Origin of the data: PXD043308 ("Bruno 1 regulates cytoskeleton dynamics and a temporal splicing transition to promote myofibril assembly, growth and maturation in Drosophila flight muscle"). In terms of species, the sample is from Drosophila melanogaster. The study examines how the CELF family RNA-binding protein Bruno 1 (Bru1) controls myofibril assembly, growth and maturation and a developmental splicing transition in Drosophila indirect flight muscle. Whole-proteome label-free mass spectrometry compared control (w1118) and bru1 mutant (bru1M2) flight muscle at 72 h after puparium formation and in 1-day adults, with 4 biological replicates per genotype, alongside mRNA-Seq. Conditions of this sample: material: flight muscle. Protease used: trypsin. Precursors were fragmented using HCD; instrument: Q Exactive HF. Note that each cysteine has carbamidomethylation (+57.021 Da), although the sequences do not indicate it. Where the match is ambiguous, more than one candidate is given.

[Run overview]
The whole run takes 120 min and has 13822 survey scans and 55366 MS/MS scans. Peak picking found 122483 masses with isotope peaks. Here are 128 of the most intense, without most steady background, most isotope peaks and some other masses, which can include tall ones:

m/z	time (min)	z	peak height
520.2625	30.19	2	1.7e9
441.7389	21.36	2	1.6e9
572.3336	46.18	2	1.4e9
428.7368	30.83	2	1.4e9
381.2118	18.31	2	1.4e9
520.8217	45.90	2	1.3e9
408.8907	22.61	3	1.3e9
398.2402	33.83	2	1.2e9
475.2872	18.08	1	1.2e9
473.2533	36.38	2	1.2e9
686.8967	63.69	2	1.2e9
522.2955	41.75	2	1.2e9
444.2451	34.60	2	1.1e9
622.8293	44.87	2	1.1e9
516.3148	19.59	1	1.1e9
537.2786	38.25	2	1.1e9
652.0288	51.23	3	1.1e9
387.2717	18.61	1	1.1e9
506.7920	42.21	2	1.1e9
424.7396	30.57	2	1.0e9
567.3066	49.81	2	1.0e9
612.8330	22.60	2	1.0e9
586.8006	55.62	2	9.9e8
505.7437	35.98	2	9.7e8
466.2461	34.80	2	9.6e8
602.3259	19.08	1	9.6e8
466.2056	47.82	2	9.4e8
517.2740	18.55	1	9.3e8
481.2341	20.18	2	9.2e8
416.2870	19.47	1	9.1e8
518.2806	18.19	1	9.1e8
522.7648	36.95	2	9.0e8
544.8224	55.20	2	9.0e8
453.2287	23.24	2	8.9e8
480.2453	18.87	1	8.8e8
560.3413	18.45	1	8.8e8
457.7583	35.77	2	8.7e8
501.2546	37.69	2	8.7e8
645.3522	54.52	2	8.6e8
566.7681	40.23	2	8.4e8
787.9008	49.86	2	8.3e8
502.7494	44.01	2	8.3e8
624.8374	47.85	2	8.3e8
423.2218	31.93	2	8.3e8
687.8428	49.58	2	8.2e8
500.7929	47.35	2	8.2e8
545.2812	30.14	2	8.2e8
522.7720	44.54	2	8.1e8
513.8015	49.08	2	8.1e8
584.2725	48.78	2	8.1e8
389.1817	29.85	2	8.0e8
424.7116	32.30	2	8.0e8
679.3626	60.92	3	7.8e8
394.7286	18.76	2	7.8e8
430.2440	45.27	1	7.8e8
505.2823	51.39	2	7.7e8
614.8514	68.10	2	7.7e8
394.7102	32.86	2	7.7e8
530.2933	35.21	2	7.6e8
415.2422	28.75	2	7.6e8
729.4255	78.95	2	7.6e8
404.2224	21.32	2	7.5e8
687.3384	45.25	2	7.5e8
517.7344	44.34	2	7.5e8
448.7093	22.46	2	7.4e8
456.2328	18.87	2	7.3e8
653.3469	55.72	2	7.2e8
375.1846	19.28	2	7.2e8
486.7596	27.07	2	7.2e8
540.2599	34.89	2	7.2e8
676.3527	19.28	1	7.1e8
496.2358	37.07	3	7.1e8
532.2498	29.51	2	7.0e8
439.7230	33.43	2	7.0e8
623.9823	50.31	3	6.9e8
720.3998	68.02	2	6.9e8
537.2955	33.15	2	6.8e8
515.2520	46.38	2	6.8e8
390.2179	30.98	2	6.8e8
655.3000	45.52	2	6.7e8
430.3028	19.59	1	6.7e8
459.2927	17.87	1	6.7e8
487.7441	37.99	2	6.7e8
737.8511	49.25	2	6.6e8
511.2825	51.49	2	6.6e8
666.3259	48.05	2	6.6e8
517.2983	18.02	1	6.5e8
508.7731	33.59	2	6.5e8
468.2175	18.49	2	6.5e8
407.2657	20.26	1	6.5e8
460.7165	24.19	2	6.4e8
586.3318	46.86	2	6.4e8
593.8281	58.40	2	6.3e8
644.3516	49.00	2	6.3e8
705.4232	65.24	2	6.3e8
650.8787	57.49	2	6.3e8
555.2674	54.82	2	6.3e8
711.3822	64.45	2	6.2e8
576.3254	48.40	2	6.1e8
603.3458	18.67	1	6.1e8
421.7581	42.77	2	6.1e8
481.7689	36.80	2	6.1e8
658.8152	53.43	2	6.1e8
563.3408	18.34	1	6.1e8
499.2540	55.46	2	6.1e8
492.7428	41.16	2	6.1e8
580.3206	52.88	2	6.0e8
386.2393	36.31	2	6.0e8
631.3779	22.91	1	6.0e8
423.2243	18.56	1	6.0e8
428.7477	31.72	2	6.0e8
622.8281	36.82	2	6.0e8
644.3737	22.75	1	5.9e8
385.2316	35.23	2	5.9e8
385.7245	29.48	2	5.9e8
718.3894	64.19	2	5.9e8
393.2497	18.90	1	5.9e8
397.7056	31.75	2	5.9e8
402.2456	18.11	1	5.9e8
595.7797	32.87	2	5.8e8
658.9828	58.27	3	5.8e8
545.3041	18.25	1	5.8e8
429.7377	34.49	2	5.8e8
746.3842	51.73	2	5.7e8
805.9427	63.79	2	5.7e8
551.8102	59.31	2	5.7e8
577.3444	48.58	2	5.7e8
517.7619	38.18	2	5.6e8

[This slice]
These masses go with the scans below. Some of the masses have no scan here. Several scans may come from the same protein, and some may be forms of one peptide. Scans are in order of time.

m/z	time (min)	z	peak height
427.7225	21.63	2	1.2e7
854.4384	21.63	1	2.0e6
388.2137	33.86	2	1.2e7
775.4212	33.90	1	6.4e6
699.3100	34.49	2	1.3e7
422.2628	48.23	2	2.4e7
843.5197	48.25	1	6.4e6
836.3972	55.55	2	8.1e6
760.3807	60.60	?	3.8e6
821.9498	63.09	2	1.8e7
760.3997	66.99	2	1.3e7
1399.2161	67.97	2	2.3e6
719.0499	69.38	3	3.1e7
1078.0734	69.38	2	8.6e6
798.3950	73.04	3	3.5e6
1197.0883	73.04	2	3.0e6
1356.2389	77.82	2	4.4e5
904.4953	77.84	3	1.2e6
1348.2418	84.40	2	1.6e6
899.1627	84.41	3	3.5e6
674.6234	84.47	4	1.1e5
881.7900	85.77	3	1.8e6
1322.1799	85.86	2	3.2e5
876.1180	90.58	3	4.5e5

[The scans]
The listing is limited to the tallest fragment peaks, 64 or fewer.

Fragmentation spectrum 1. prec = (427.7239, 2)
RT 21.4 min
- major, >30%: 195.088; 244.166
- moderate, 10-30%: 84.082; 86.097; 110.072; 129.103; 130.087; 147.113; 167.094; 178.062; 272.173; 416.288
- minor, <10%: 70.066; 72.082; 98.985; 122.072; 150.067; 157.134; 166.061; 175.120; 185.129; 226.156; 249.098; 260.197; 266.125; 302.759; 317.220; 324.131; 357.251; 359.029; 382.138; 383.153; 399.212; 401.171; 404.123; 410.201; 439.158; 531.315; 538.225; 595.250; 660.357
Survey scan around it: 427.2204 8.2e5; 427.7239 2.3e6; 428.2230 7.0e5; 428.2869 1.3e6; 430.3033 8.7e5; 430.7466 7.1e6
Fragment ions: 147.113 = y1; 260.197 = y2; 317.220 = y3; 416.288 = y4; 531.315 = y5; 660.357 = y6; 399.212 = y7^2; 195.088 = b2; 324.131 = b3; 439.158 = b4; 538.225 = b5; 595.250 = b6; 129.103 = y1-H2O; 130.087 = y1-NH3; 167.094 = a2; 382.138 = internal-HED; 401.171 = internal-EDVG; 72.082 = Imm-V; 84.082 = Imm-K-NH3; 86.097 = Imm-L/I; 110.072 = Imm-H
Peptide call: GHEDVGLK, almost certain, 99%
Source protein: Leucine-rich PPR motif-containing protein, mitochondrial (bsf, Q9VJ86)

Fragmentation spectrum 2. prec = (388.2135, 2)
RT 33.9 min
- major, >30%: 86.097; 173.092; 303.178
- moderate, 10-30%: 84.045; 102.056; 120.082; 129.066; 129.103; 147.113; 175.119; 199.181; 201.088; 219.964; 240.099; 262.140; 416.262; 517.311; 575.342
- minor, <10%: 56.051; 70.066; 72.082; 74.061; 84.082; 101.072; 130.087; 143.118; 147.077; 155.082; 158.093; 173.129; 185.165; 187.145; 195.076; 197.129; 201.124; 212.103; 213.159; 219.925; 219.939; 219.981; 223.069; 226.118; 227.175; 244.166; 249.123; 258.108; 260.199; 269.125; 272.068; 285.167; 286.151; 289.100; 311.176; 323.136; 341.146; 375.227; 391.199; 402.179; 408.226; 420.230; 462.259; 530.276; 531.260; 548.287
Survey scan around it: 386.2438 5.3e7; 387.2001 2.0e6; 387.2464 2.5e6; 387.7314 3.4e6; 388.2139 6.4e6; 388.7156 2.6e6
Fragment ions: 147.113 = y1; 262.140 = y2; 375.227 = y3; 462.259 = y4; 575.342 = y5; 201.088 = b2; 129.103 = y1-H2O; 130.087 = y1-NH3; 173.092 = a2; 84.045 = Imm-E-H2O; 84.082 = Imm-K-NH3; 86.097 = Imm-L/I; 102.056 = Imm-E
Peptide call: AELSLDK, almost certain, 98%
Source protein: Leucine-rich PPR motif-containing protein, mitochondrial (bsf, Q9VJ86)

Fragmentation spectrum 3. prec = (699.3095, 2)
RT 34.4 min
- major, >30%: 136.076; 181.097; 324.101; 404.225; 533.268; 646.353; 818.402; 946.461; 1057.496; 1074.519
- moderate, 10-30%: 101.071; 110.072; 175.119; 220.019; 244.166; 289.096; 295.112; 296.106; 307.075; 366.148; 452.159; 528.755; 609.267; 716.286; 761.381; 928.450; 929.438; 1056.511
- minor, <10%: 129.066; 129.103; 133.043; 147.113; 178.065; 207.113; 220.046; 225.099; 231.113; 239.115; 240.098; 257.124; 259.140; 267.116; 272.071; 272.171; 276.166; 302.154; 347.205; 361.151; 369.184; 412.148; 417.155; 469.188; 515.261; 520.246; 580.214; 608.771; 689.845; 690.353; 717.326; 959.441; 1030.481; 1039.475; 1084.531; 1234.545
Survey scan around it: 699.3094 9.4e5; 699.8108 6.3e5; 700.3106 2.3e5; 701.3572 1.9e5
Fragment ions: 175.119 = y1; 276.166 = y2; 347.205 = y3; 404.225 = y4; 533.268 = y5; 646.353 = y6; 761.381 = y7; 818.402 = y8; 946.461 = y9; 1074.519 = y10; 1234.545 = y11; 324.101 = b2; 452.159 = b3; 580.214 = b4; 259.140 = y2-NH3; 515.261 = y5-H2O; 928.450 = y9-H2O; 929.438 = y9-NH3; 1056.511 = y10-H2O; 1057.496 = y10-NH3; 528.755 = y10-H2O^2; 608.771 = y11-H2O^2; 609.267 = y11-NH3^2; 296.106 = a2; 129.066 = internal-GA; 257.124 = internal-QQ; 289.096 = internal-CQ; 417.155 = internal-CQQ; 101.071 = Imm-Q; 133.043 = Imm-C(cam); 136.076 = Imm-Y
Peptide call: YCQQGDIEGATR, almost certain, 99%
Source protein: Leucine-rich PPR motif-containing protein, mitochondrial (bsf, Q9VJ86)

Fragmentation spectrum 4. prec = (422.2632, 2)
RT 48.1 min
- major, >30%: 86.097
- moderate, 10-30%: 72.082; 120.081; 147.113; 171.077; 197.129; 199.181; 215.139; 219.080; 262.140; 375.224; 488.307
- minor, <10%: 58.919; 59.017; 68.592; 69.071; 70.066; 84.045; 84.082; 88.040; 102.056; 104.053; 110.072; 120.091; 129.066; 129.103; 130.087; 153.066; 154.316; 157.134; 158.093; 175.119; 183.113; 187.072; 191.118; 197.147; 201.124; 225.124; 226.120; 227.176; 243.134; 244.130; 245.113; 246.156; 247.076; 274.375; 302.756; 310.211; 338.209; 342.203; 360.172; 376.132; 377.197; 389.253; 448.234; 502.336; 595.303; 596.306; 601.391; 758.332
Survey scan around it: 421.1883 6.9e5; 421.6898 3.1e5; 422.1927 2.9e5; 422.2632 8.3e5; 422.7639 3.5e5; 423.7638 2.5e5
Fragment ions: 147.113 = y1; 262.140 = y2; 375.224 = y3; 488.307 = y4; 601.391 = y5; 243.134 = b2; 129.103 = y1-H2O; 130.087 = y1-NH3; 244.130 = y2-H2O; 245.113 = y2-NH3; 225.124 = b2-H2O; 338.209 = b3-H2O; 102.056 = a1; 215.139 = a2; 199.181 = internal-II-CO; 227.176 = internal-II; 342.203 = internal-LLD; 84.045 = Imm-E-H2O; 84.082 = Imm-K-NH3; 86.097 = Imm-L/I; 88.040 = Imm-D
Peptide call: EIILLDK, highly likely, 90%
Source protein: Leucine-rich PPR motif-containing protein, mitochondrial (bsf, Q9VJ86)

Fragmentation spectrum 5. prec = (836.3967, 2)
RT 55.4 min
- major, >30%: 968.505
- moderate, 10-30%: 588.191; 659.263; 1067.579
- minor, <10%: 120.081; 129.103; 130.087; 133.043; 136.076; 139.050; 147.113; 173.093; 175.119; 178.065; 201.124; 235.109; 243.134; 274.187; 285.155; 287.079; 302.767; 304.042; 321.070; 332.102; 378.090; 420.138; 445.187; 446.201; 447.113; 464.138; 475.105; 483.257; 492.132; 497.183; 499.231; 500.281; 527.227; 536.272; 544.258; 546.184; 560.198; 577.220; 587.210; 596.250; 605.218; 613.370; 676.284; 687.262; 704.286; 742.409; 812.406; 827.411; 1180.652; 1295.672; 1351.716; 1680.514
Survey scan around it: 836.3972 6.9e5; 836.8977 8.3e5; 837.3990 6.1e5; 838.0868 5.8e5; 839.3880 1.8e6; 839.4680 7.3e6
Fragment ions: 175.119 = y1; 274.187 = y2; 500.281 = y4; 613.370 = y5; 742.409 = y6; 968.505 = y8; 1067.579 = y9; 1180.652 = y10; 1351.716 = y12; 321.070 = b2; 378.090 = b3; 492.132 = b4; 605.218 = b5; 704.286 = b6; 483.257 = y4-NH3; 475.105 = b4-NH3; 587.210 = b5-H2O; 588.191 = b5-NH3; 687.262 = b6-NH3; 133.043 = a1; 464.138 = a4; 577.220 = a5; 243.134 = internal-EL; 285.155 = internal-GNL; 332.102 = internal-CGN; 445.187 = internal-CGNL
Peptide call: CCGNLVPEELPEVR, almost certain, 99%
Source protein: Leucine-rich PPR motif-containing protein, mitochondrial (bsf, Q9VJ86)

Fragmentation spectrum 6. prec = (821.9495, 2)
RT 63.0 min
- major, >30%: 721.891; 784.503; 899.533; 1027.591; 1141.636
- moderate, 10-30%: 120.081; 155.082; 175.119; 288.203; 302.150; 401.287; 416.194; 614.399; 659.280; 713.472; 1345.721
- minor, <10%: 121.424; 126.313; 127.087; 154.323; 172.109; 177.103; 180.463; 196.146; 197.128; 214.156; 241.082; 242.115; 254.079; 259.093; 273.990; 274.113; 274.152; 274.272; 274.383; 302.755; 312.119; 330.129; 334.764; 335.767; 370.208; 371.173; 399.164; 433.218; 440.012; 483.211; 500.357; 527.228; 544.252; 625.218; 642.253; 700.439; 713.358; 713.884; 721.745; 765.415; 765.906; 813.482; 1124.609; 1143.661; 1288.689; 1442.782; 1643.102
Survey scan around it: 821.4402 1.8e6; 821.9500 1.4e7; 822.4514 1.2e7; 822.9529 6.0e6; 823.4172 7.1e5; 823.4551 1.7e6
Fragment ions: 175.119 = y1; 288.203 = y2; 401.287 = y3; 500.357 = y4; 614.399 = y5; 713.472 = y6; 784.503 = y7; 899.533 = y8; 1027.591 = y9; 1141.636 = y10; 1288.689 = y11; 1345.721 = y12; 1442.782 = y13; 721.891 = y13^2; 765.415 = y14^2; 1124.609 = y10-NH3; 127.087 = internal-PG-CO; 155.082 = internal-PG; 242.115 = internal-SPG; 302.150 = internal-PGF; 416.194 = internal-PGFN; 544.252 = internal-PGFNQ; 659.280 = internal-PGFNQD; 120.081 = Imm-F
Peptide call: LSPGFNQDAVNVILR, almost certain, 99%
Source protein: Leucine-rich PPR motif-containing protein, mitochondrial (bsf, Q9VJ86)

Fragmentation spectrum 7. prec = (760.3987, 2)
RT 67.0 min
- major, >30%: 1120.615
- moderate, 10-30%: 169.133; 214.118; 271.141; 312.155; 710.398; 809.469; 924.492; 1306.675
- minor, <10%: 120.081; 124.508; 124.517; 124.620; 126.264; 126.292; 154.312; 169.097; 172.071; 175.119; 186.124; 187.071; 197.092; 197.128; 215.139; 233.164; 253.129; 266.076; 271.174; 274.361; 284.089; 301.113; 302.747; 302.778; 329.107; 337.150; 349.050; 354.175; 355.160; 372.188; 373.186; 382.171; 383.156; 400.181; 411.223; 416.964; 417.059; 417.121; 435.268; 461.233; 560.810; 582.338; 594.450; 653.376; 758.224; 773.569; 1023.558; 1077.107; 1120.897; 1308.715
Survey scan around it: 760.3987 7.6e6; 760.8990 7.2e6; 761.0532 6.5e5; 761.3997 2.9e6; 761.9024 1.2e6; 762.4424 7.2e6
Fragment ions: 175.119 = y1; 435.268 = y3; 582.338 = y4; 653.376 = y5; 710.398 = y6; 809.469 = y7; 924.492 = y8; 1023.558 = y9; 1120.615 = y10; 560.810 = y10^2; 1306.675 = y12; 214.118 = b2; 271.141 = b3; 400.181 = b4; 271.174 = y2-NH3; 197.092 = b2-NH3; 253.129 = b3-H2O; 382.171 = b4-H2O; 383.156 = b4-NH3; 186.124 = a2; 372.188 = a4; 169.133 = internal-PV-CO; 172.071 = internal-NG; 187.071 = internal-GE; 197.128 = internal-PV; 301.113 = internal-NGE; 312.155 = internal-PVD; 411.223 = internal-PVDV; 120.081 = Imm-F
Peptide call: VNGEPVDVGAFFIR, almost certain, 99%
Source protein: Leucine-rich PPR motif-containing protein, mitochondrial (bsf, Q9VJ86)

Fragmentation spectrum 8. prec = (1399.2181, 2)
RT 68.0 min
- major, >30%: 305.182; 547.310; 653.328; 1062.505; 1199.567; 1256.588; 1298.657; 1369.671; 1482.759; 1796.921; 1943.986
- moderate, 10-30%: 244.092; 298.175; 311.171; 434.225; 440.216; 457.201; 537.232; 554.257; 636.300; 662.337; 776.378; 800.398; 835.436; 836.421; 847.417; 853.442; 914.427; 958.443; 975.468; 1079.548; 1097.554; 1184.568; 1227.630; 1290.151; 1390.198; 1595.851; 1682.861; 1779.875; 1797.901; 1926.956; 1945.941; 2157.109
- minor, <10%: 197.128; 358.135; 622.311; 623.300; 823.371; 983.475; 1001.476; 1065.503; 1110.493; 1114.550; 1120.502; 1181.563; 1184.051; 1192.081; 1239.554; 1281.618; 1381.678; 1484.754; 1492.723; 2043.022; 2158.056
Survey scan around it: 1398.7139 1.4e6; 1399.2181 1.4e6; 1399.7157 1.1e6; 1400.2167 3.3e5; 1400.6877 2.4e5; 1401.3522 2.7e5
Fragment ions: 305.182 = y3; 434.225 = y4; 547.310 = y5; 662.337 = y6; 776.378 = y7; 847.417 = y8; 975.468 = y9; 1062.505 = y10; 1199.567 = y11; 1256.588 = y12; 1369.671 = y13; 1482.759 = y14; 1595.851 = y15; 1682.861 = y16; 1796.921 = y17; 1943.986 = y18; 2157.109 = y20; 1298.657 = y24^2; 298.175 = b3; 853.442 = b8; 1114.550 = b10; 1290.151 = b24^2; 958.443 = y9-NH3; 1181.563 = y11-H2O; 1239.554 = y12-NH3; 1779.875 = y17-NH3; 1926.956 = y18-NH3; 1192.081 = y22-NH3^2; 622.311 = b6-H2O; 623.300 = b6-NH3; 835.436 = b8-H2O; 836.421 = b8-NH3; 983.475 = b9-NH3; 1184.568 = b11-NH3; 1281.618 = b24-NH3^2; 1390.198 = precursor-NH3^2; 197.128 = internal-PV; 244.092 = internal-NE; 311.171 = internal-PVN; 358.135 = internal-NEN; 440.216 = internal-PVNE; 457.201 = internal-VNEN; 554.257 = internal-PVNEN; 653.328 = internal-PVNENV
Peptide call: SLPVNENVFNSLILGHSQANDLESAK picked at isotope +1, almost certain, 99%
Source protein: Leucine-rich PPR motif-containing protein, mitochondrial (bsf, Q9VJ86)

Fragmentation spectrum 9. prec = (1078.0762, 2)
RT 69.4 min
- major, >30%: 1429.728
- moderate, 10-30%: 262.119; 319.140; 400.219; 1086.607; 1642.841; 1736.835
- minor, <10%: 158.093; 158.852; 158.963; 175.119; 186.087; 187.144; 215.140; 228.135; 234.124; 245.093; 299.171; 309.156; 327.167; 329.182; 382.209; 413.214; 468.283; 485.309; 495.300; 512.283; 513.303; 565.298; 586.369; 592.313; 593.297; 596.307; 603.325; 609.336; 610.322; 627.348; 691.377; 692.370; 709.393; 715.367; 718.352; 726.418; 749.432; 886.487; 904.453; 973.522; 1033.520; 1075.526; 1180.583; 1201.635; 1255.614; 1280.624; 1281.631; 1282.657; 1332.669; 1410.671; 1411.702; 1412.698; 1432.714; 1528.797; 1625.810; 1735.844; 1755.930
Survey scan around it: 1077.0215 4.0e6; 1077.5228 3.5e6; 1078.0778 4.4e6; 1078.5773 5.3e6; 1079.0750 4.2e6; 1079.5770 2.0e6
Fragment ions: 175.119 = y1; 586.369 = y5; 749.432 = y6; 886.487 = y7; 973.522 = y8; 1086.607 = y9; 1201.635 = y10; 1332.669 = y11; 1429.728 = y12; 715.367 = y12^2; 1528.797 = y13; 1642.841 = y14; 1755.930 = y15; 215.140 = b2; 329.182 = b3; 400.219 = b4; 513.303 = b5; 627.348 = b6; 726.418 = b7; 158.093 = y1-NH3; 592.313 = y10-H2O^2; 1412.698 = y12-NH3; 1625.810 = y14-NH3; 382.209 = b4-H2O; 609.336 = b6-H2O; 610.322 = b6-NH3; 709.393 = b7-NH3; 1736.835 = b16-H2O; 187.144 = a2; 485.309 = a5; 186.087 = internal-NA; 228.135 = internal-LN; 299.171 = internal-LNA; 413.214 = internal-NALN
Peptide call: TLNALNVPMDISHYNALLR, almost certain, 99%
Source protein: Leucine-rich PPR motif-containing protein, mitochondrial (bsf, Q9VJ86)

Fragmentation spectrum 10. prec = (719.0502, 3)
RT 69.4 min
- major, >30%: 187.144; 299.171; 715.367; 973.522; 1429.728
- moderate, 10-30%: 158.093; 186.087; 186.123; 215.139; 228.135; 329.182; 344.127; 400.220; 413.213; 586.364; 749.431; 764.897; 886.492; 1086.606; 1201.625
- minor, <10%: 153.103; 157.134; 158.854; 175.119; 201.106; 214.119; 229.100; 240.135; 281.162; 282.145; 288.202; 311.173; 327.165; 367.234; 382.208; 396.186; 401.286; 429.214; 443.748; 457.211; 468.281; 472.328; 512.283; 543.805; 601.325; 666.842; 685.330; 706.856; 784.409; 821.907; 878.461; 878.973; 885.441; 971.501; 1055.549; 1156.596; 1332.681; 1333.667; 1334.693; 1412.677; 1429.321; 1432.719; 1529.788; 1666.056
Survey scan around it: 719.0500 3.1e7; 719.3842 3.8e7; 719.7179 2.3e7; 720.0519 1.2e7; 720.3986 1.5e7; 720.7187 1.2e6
The same neutral mass as scan 9, in a different charge state and at about the same time. The peaks in common include that scan's y6, y7, y8, y9, y10, y11, y12 and y12^2.
Fragment ions: 175.119 = y1; 288.202 = y2; 401.286 = y3; 472.328 = y4; 586.364 = y5; 749.431 = y6; 886.492 = y7; 443.748 = y7^2; 973.522 = y8; 1086.606 = y9; 543.805 = y9^2; 1201.625 = y10; 601.325 = y10^2; 1332.681 = y11; 666.842 = y11^2; 1429.728 = y12; 715.367 = y12^2; 764.897 = y13^2; 878.461 = y15^2; 215.139 = b2; 329.182 = b3; 400.220 = b4; 158.093 = y1-NH3; 706.856 = y12-NH3^2; 311.173 = b3-H2O; 382.208 = b4-H2O; 187.144 = a2; 186.087 = internal-NA; 186.123 = internal-NV-CO; 201.106 = internal-PM-CO; 214.119 = internal-NV; 228.135 = internal-LN; 229.100 = internal-PM; 299.171 = internal-LNA; 344.127 = internal-PMD; 413.213 = internal-NALN; 457.211 = internal-PMDI
Peptide call: TLNALNVPMDISHYNALLR, almost certain, 99%
Source protein: Leucine-rich PPR motif-containing protein, mitochondrial (bsf, Q9VJ86)

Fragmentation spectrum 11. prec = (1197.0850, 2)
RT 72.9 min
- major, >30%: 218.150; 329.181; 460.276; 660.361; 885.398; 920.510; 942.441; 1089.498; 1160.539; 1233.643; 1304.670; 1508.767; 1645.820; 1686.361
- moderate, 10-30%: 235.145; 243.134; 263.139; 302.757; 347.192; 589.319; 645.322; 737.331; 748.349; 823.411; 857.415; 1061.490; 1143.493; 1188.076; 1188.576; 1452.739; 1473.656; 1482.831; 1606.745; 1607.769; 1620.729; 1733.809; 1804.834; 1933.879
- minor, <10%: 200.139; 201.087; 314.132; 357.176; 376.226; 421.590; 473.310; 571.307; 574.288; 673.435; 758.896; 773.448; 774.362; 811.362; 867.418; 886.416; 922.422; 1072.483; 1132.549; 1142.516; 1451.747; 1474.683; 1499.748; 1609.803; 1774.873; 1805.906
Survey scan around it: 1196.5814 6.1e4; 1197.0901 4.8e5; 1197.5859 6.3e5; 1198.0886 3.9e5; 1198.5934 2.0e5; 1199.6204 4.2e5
Fragment ions: 218.150 = y2; 347.192 = y3; 460.276 = y4; 589.319 = y5; 660.361 = y6; 773.448 = y7; 920.510 = y8; 1233.643 = y11; 1304.670 = y12; 1451.747 = y13; 1508.767 = y14; 1645.820 = y15; 823.411 = y15^2; 1774.873 = y16; 263.139 = b2; 376.226 = b3; 748.349 = b6; 885.398 = b7; 942.441 = b8; 1089.498 = b9; 1160.539 = b10; 1473.656 = b13; 737.331 = b13^2; 1620.729 = b14; 1733.809 = b15; 867.418 = b15^2; 1804.834 = b16; 1933.879 = b17; 200.139 = y2-H2O; 329.181 = y3-H2O; 571.307 = y5-H2O; 1072.483 = b9-NH3; 1142.516 = b10-H2O; 1143.493 = b10-NH3; 235.145 = a2; 857.415 = a7; 1188.076 = precursor-H2O^2; 1188.576 = precursor-NH3^2; 201.087 = internal-AE; 243.134 = internal-LE; 314.132 = internal-PTD; 357.176 = internal-LEN; 574.288 = internal-PTDFL; 645.322 = internal-PTDFLA
Peptide call: VYLENEHGFAPTDFLAEIEAK, almost certain, 99%
Source protein: Leucine-rich PPR motif-containing protein, mitochondrial (bsf, Q9VJ86)

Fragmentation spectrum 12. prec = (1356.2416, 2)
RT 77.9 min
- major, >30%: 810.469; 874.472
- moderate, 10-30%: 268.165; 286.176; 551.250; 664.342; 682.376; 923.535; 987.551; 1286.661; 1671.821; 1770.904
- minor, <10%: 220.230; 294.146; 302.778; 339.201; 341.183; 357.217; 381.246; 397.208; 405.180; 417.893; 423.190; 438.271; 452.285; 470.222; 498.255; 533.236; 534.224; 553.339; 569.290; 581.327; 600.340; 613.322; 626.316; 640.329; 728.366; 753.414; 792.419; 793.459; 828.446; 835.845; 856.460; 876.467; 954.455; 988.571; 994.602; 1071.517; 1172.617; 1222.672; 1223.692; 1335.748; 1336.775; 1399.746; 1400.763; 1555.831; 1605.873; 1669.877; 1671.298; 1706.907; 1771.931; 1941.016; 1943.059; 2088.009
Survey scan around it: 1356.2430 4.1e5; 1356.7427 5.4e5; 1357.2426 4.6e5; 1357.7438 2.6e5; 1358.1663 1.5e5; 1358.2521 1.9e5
Fragment ions: 294.146 = y2; 423.190 = y3; 551.250 = y4; 664.342 = y5; 874.472 = y7; 987.551 = y8; 1172.617 = y10; 1286.661 = y11; 1399.746 = y12; 1555.831 = y14; 1669.877 = y15; 1770.904 = y16; 1941.016 = y18; 286.176 = b3; 828.446 = b9; 405.180 = y3-H2O; 533.236 = y4-H2O; 534.224 = y4-NH3; 810.469 = y7-CH4SO; 856.460 = y7-H2O; 1222.672 = y11-CH4SO; 1335.748 = y12-CH4SO; 268.165 = b3-H2O; 381.246 = b4-H2O; 452.285 = b5-H2O; 553.339 = b6-H2O; 682.376 = b7-H2O; 753.414 = b8-H2O; 923.535 = b10-H2O; 1706.907 = b18-H2O; 581.327 = internal-PLLQE; 728.366 = internal-PLLQEM(+15.99)
Peptide call: ALTIATEAGLTNGVINNALPLLQEM(+15.99)K, almost certain, 99%
Source protein: Leucine-rich PPR motif-containing protein, mitochondrial (bsf, Q9VJ86)

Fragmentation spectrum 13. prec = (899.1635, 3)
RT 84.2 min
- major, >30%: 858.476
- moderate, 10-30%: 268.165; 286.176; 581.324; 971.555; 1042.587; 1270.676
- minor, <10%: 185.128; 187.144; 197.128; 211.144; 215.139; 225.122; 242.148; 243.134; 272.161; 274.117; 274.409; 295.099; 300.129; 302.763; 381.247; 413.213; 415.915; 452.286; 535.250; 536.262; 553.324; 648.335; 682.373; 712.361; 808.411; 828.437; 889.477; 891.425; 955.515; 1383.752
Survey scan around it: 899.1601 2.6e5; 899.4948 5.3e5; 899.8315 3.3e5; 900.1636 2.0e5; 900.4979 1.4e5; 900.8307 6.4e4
Compared with scan 12, the neutral mass is about 16.00 Da lighter. Recurring here: scan 12's b3 and b9. Shifted by that mass: scan 12's y4 to 535.250, y5 to 648.335, y7 to 858.476, y8 to 971.555, y11 to 1270.676.
Fragment ions: 535.250 = y4; 648.335 = y5; 858.476 = y7; 971.555 = y8; 1270.676 = y11; 1383.752 = y12; 185.128 = b2; 286.176 = b3; 828.437 = b9; 1042.587 = b11; 268.165 = b3-H2O; 381.247 = b4-H2O; 452.286 = b5-H2O; 553.324 = b6-H2O; 682.373 = b7-H2O; 187.144 = internal-LT-CO; 197.128 = internal-LT-H2O; 211.144 = internal-LP; 215.139 = internal-LT; 242.148 = internal-LQ; 272.161 = internal-GLT; 300.129 = internal-NNA; 413.213 = internal-INNA; 581.324 = internal-PLLQE
Peptide call: ALTIATEAGLTNGVINNALPLLQEMK, highly likely, 90%
Source protein: Leucine-rich PPR motif-containing protein, mitochondrial (bsf, Q9VJ86)

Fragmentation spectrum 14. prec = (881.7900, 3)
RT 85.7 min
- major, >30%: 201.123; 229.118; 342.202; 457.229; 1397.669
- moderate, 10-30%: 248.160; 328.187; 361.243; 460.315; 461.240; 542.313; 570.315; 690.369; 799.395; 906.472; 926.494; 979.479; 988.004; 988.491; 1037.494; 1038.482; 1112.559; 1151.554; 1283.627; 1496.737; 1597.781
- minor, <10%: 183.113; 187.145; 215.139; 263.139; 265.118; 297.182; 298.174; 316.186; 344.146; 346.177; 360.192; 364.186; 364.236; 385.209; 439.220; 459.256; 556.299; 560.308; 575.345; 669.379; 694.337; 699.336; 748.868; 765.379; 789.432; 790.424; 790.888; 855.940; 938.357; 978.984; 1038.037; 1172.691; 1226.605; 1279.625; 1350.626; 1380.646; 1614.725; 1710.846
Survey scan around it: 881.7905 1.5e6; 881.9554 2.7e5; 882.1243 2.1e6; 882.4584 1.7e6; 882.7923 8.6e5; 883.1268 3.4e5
Fragment ions: 248.160 = y2; 361.243 = y3; 460.315 = y4; 575.345 = y5; 690.369 = y6; 789.432 = y7; 926.494 = y8; 1112.559 = y10; 1226.605 = y11; 1283.627 = y12; 1397.669 = y13; 699.336 = y13^2; 1496.737 = y14; 748.868 = y14^2; 1597.781 = y15; 799.395 = y15^2; 1710.846 = y16; 855.940 = y16^2; 906.472 = y17^2; 988.004 = y18^2; 229.118 = b2; 342.202 = b3; 457.229 = b4; 570.315 = b5; 669.379 = b6; 1380.646 = y13-NH3; 790.888 = y15-NH3^2; 978.984 = y18-H2O^2; 979.479 = y18-NH3^2; 439.220 = b4-H2O; 201.123 = a2; 187.145 = internal-TL-CO; 215.139 = internal-TL; 263.139 = internal-VY; 265.118 = internal-YT; 298.174 = internal-TLT-H2O; 316.186 = internal-TLT; 328.187 = internal-DIV; 346.177 = internal-VYT-H2O; 364.186 = internal-VYT
Peptide call: DLLDIVYTLTVNGNGEHVDDVLTK, almost certain, 99%
Source protein: Leucine-rich PPR motif-containing protein, mitochondrial (bsf, Q9VJ86)

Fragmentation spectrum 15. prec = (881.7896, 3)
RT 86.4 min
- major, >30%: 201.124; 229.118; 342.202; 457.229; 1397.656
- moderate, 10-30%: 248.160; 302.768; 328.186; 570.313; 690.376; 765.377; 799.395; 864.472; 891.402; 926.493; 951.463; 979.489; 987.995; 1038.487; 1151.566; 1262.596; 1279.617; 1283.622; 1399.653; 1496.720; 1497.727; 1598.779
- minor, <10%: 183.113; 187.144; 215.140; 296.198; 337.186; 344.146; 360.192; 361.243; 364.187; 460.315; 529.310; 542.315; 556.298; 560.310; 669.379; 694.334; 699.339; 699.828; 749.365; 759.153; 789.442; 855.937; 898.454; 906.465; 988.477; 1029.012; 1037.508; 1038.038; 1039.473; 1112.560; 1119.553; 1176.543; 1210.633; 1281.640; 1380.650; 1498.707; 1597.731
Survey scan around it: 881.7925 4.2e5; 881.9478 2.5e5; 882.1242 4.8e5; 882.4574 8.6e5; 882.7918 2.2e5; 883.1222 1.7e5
Same precursor as scan 14. Recurring here: that scan's y12, y13, y13^2, y14, y15^2, y16^2, y17^2 and y18^2.
Fragment ions: 248.160 = y2; 361.243 = y3; 460.315 = y4; 690.376 = y6; 789.442 = y7; 926.493 = y8; 1112.560 = y10; 1283.622 = y12; 1397.656 = y13; 699.339 = y13^2; 1496.720 = y14; 799.395 = y15^2; 855.937 = y16^2; 906.465 = y17^2; 987.995 = y18^2; 1037.508 = y19^2; 1151.566 = y21^2; 229.118 = b2; 342.202 = b3; 457.229 = b4; 570.313 = b5; 669.379 = b6; 1380.650 = y13-NH3; 979.489 = y18-NH3^2; 1029.012 = y19-NH3^2; 201.124 = a2; 542.315 = a5; 187.144 = internal-TL-CO; 215.140 = internal-TL; 328.186 = internal-DIV; 364.187 = internal-VYT; 1497.727 = y14 iso1
Peptide call: DLLDIVYTLTVNGNGEHVDDVLTK, almost certain, 99%
Source protein: Leucine-rich PPR motif-containing protein, mitochondrial (bsf, Q9VJ86)

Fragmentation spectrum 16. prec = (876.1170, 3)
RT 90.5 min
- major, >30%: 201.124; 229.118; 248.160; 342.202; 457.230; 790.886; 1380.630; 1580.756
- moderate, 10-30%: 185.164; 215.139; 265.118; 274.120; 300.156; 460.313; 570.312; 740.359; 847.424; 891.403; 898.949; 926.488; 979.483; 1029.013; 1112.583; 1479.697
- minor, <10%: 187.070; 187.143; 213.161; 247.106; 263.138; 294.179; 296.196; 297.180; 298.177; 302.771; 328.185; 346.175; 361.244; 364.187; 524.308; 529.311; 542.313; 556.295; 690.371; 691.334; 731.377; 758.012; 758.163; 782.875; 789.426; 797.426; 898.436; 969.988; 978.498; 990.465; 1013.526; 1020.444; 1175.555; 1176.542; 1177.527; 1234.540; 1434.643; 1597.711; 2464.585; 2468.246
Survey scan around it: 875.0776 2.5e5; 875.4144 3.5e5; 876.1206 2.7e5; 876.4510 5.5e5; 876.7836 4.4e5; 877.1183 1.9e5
Fragment ions: 248.160 = y2; 361.244 = y3; 460.313 = y4; 690.371 = y6; 926.488 = y8; 1380.630 = y13; 1479.697 = y14; 740.359 = y14^2; 1580.756 = y15; 790.886 = y15^2; 847.424 = y16^2; 979.483 = y18^2; 1029.013 = y19^2; 229.118 = b2; 342.202 = b3; 457.230 = b4; 570.312 = b5; 201.124 = a2; 185.164 = internal-IV-CO; 187.070 = internal-GE; 187.143 = internal-TL-CO; 213.161 = internal-IV; 215.139 = internal-TL; 247.106 = internal-YT-H2O; 263.138 = internal-VY; 265.118 = internal-YT; 328.185 = internal-DIV; 346.175 = internal-VYT-H2O; 364.187 = internal-VYT
Peptide call: DLLDIVYTLTVN(-17.03)GNGEHVDDVLTK, about even, 40%; else DLLDIVYTLTVNGN(-17.03)GEHVDDVLTK, less likely, 35%; else none of these, less likely, 25%
Positional isomers that this scan does not fully resolve.
Source protein: Leucine-rich PPR motif-containing protein, mitochondrial (bsf, Q9VJ86), if the peptide is right

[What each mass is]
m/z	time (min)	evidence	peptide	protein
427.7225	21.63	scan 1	GHEDVGLK	bsf
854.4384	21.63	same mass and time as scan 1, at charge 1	GHEDVGLK	bsf
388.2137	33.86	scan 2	AELSLDK	bsf
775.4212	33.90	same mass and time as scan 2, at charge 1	AELSLDK	bsf
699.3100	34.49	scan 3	YCQQGDIEGATR	bsf
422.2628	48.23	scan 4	EIILLDK	bsf
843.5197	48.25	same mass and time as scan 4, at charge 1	EIILLDK	bsf
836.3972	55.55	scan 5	CCGNLVPEELPEVR	bsf
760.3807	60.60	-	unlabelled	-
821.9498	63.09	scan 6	LSPGFNQDAVNVILR	bsf
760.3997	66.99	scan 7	VNGEPVDVGAFFIR	bsf
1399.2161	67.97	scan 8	SLPVNENVFNSLILGHSQANDLESAK picked at isotope +1	bsf
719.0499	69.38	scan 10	TLNALNVPMDISHYNALLR	bsf
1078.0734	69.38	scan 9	TLNALNVPMDISHYNALLR	bsf
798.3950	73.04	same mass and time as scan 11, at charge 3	VYLENEHGFAPTDFLAEIEAK	bsf
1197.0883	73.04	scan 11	VYLENEHGFAPTDFLAEIEAK	bsf
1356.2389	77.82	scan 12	ALTIATEAGLTNGVINNALPLLQEM(+15.99)K	bsf
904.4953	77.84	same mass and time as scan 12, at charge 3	ALTIATEAGLTNGVINNALPLLQEM(+15.99)K	bsf
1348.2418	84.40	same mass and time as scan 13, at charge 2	ALTIATEAGLTNGVINNALPLLQEMK	bsf
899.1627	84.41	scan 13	ALTIATEAGLTNGVINNALPLLQEMK	bsf
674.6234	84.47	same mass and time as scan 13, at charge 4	ALTIATEAGLTNGVINNALPLLQEMK	bsf
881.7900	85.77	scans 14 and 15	DLLDIVYTLTVNGNGEHVDDVLTK	bsf
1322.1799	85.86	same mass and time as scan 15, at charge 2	DLLDIVYTLTVNGNGEHVDDVLTK	bsf
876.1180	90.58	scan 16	DLLDIVYTLTVN(-17.03)GNGEHVDDVLTK (only a guess)	bsf, if the peptide is right

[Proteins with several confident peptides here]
- Scans 1, 2, 3, 4, 5, 6, 7, 8, 9, 10, 11, 12, 13, 14 and 15: 12 peptides of Leucine-rich PPR motif-containing protein, mitochondrial (bsf, Q9VJ86). These scans cover residues 57-63, 107-120, 130-169, 185-196, 205-230, 275-305, 308-322, 327-334, 345-358 and 386-411 of its 1412 residues. Scan 16 may belong here too.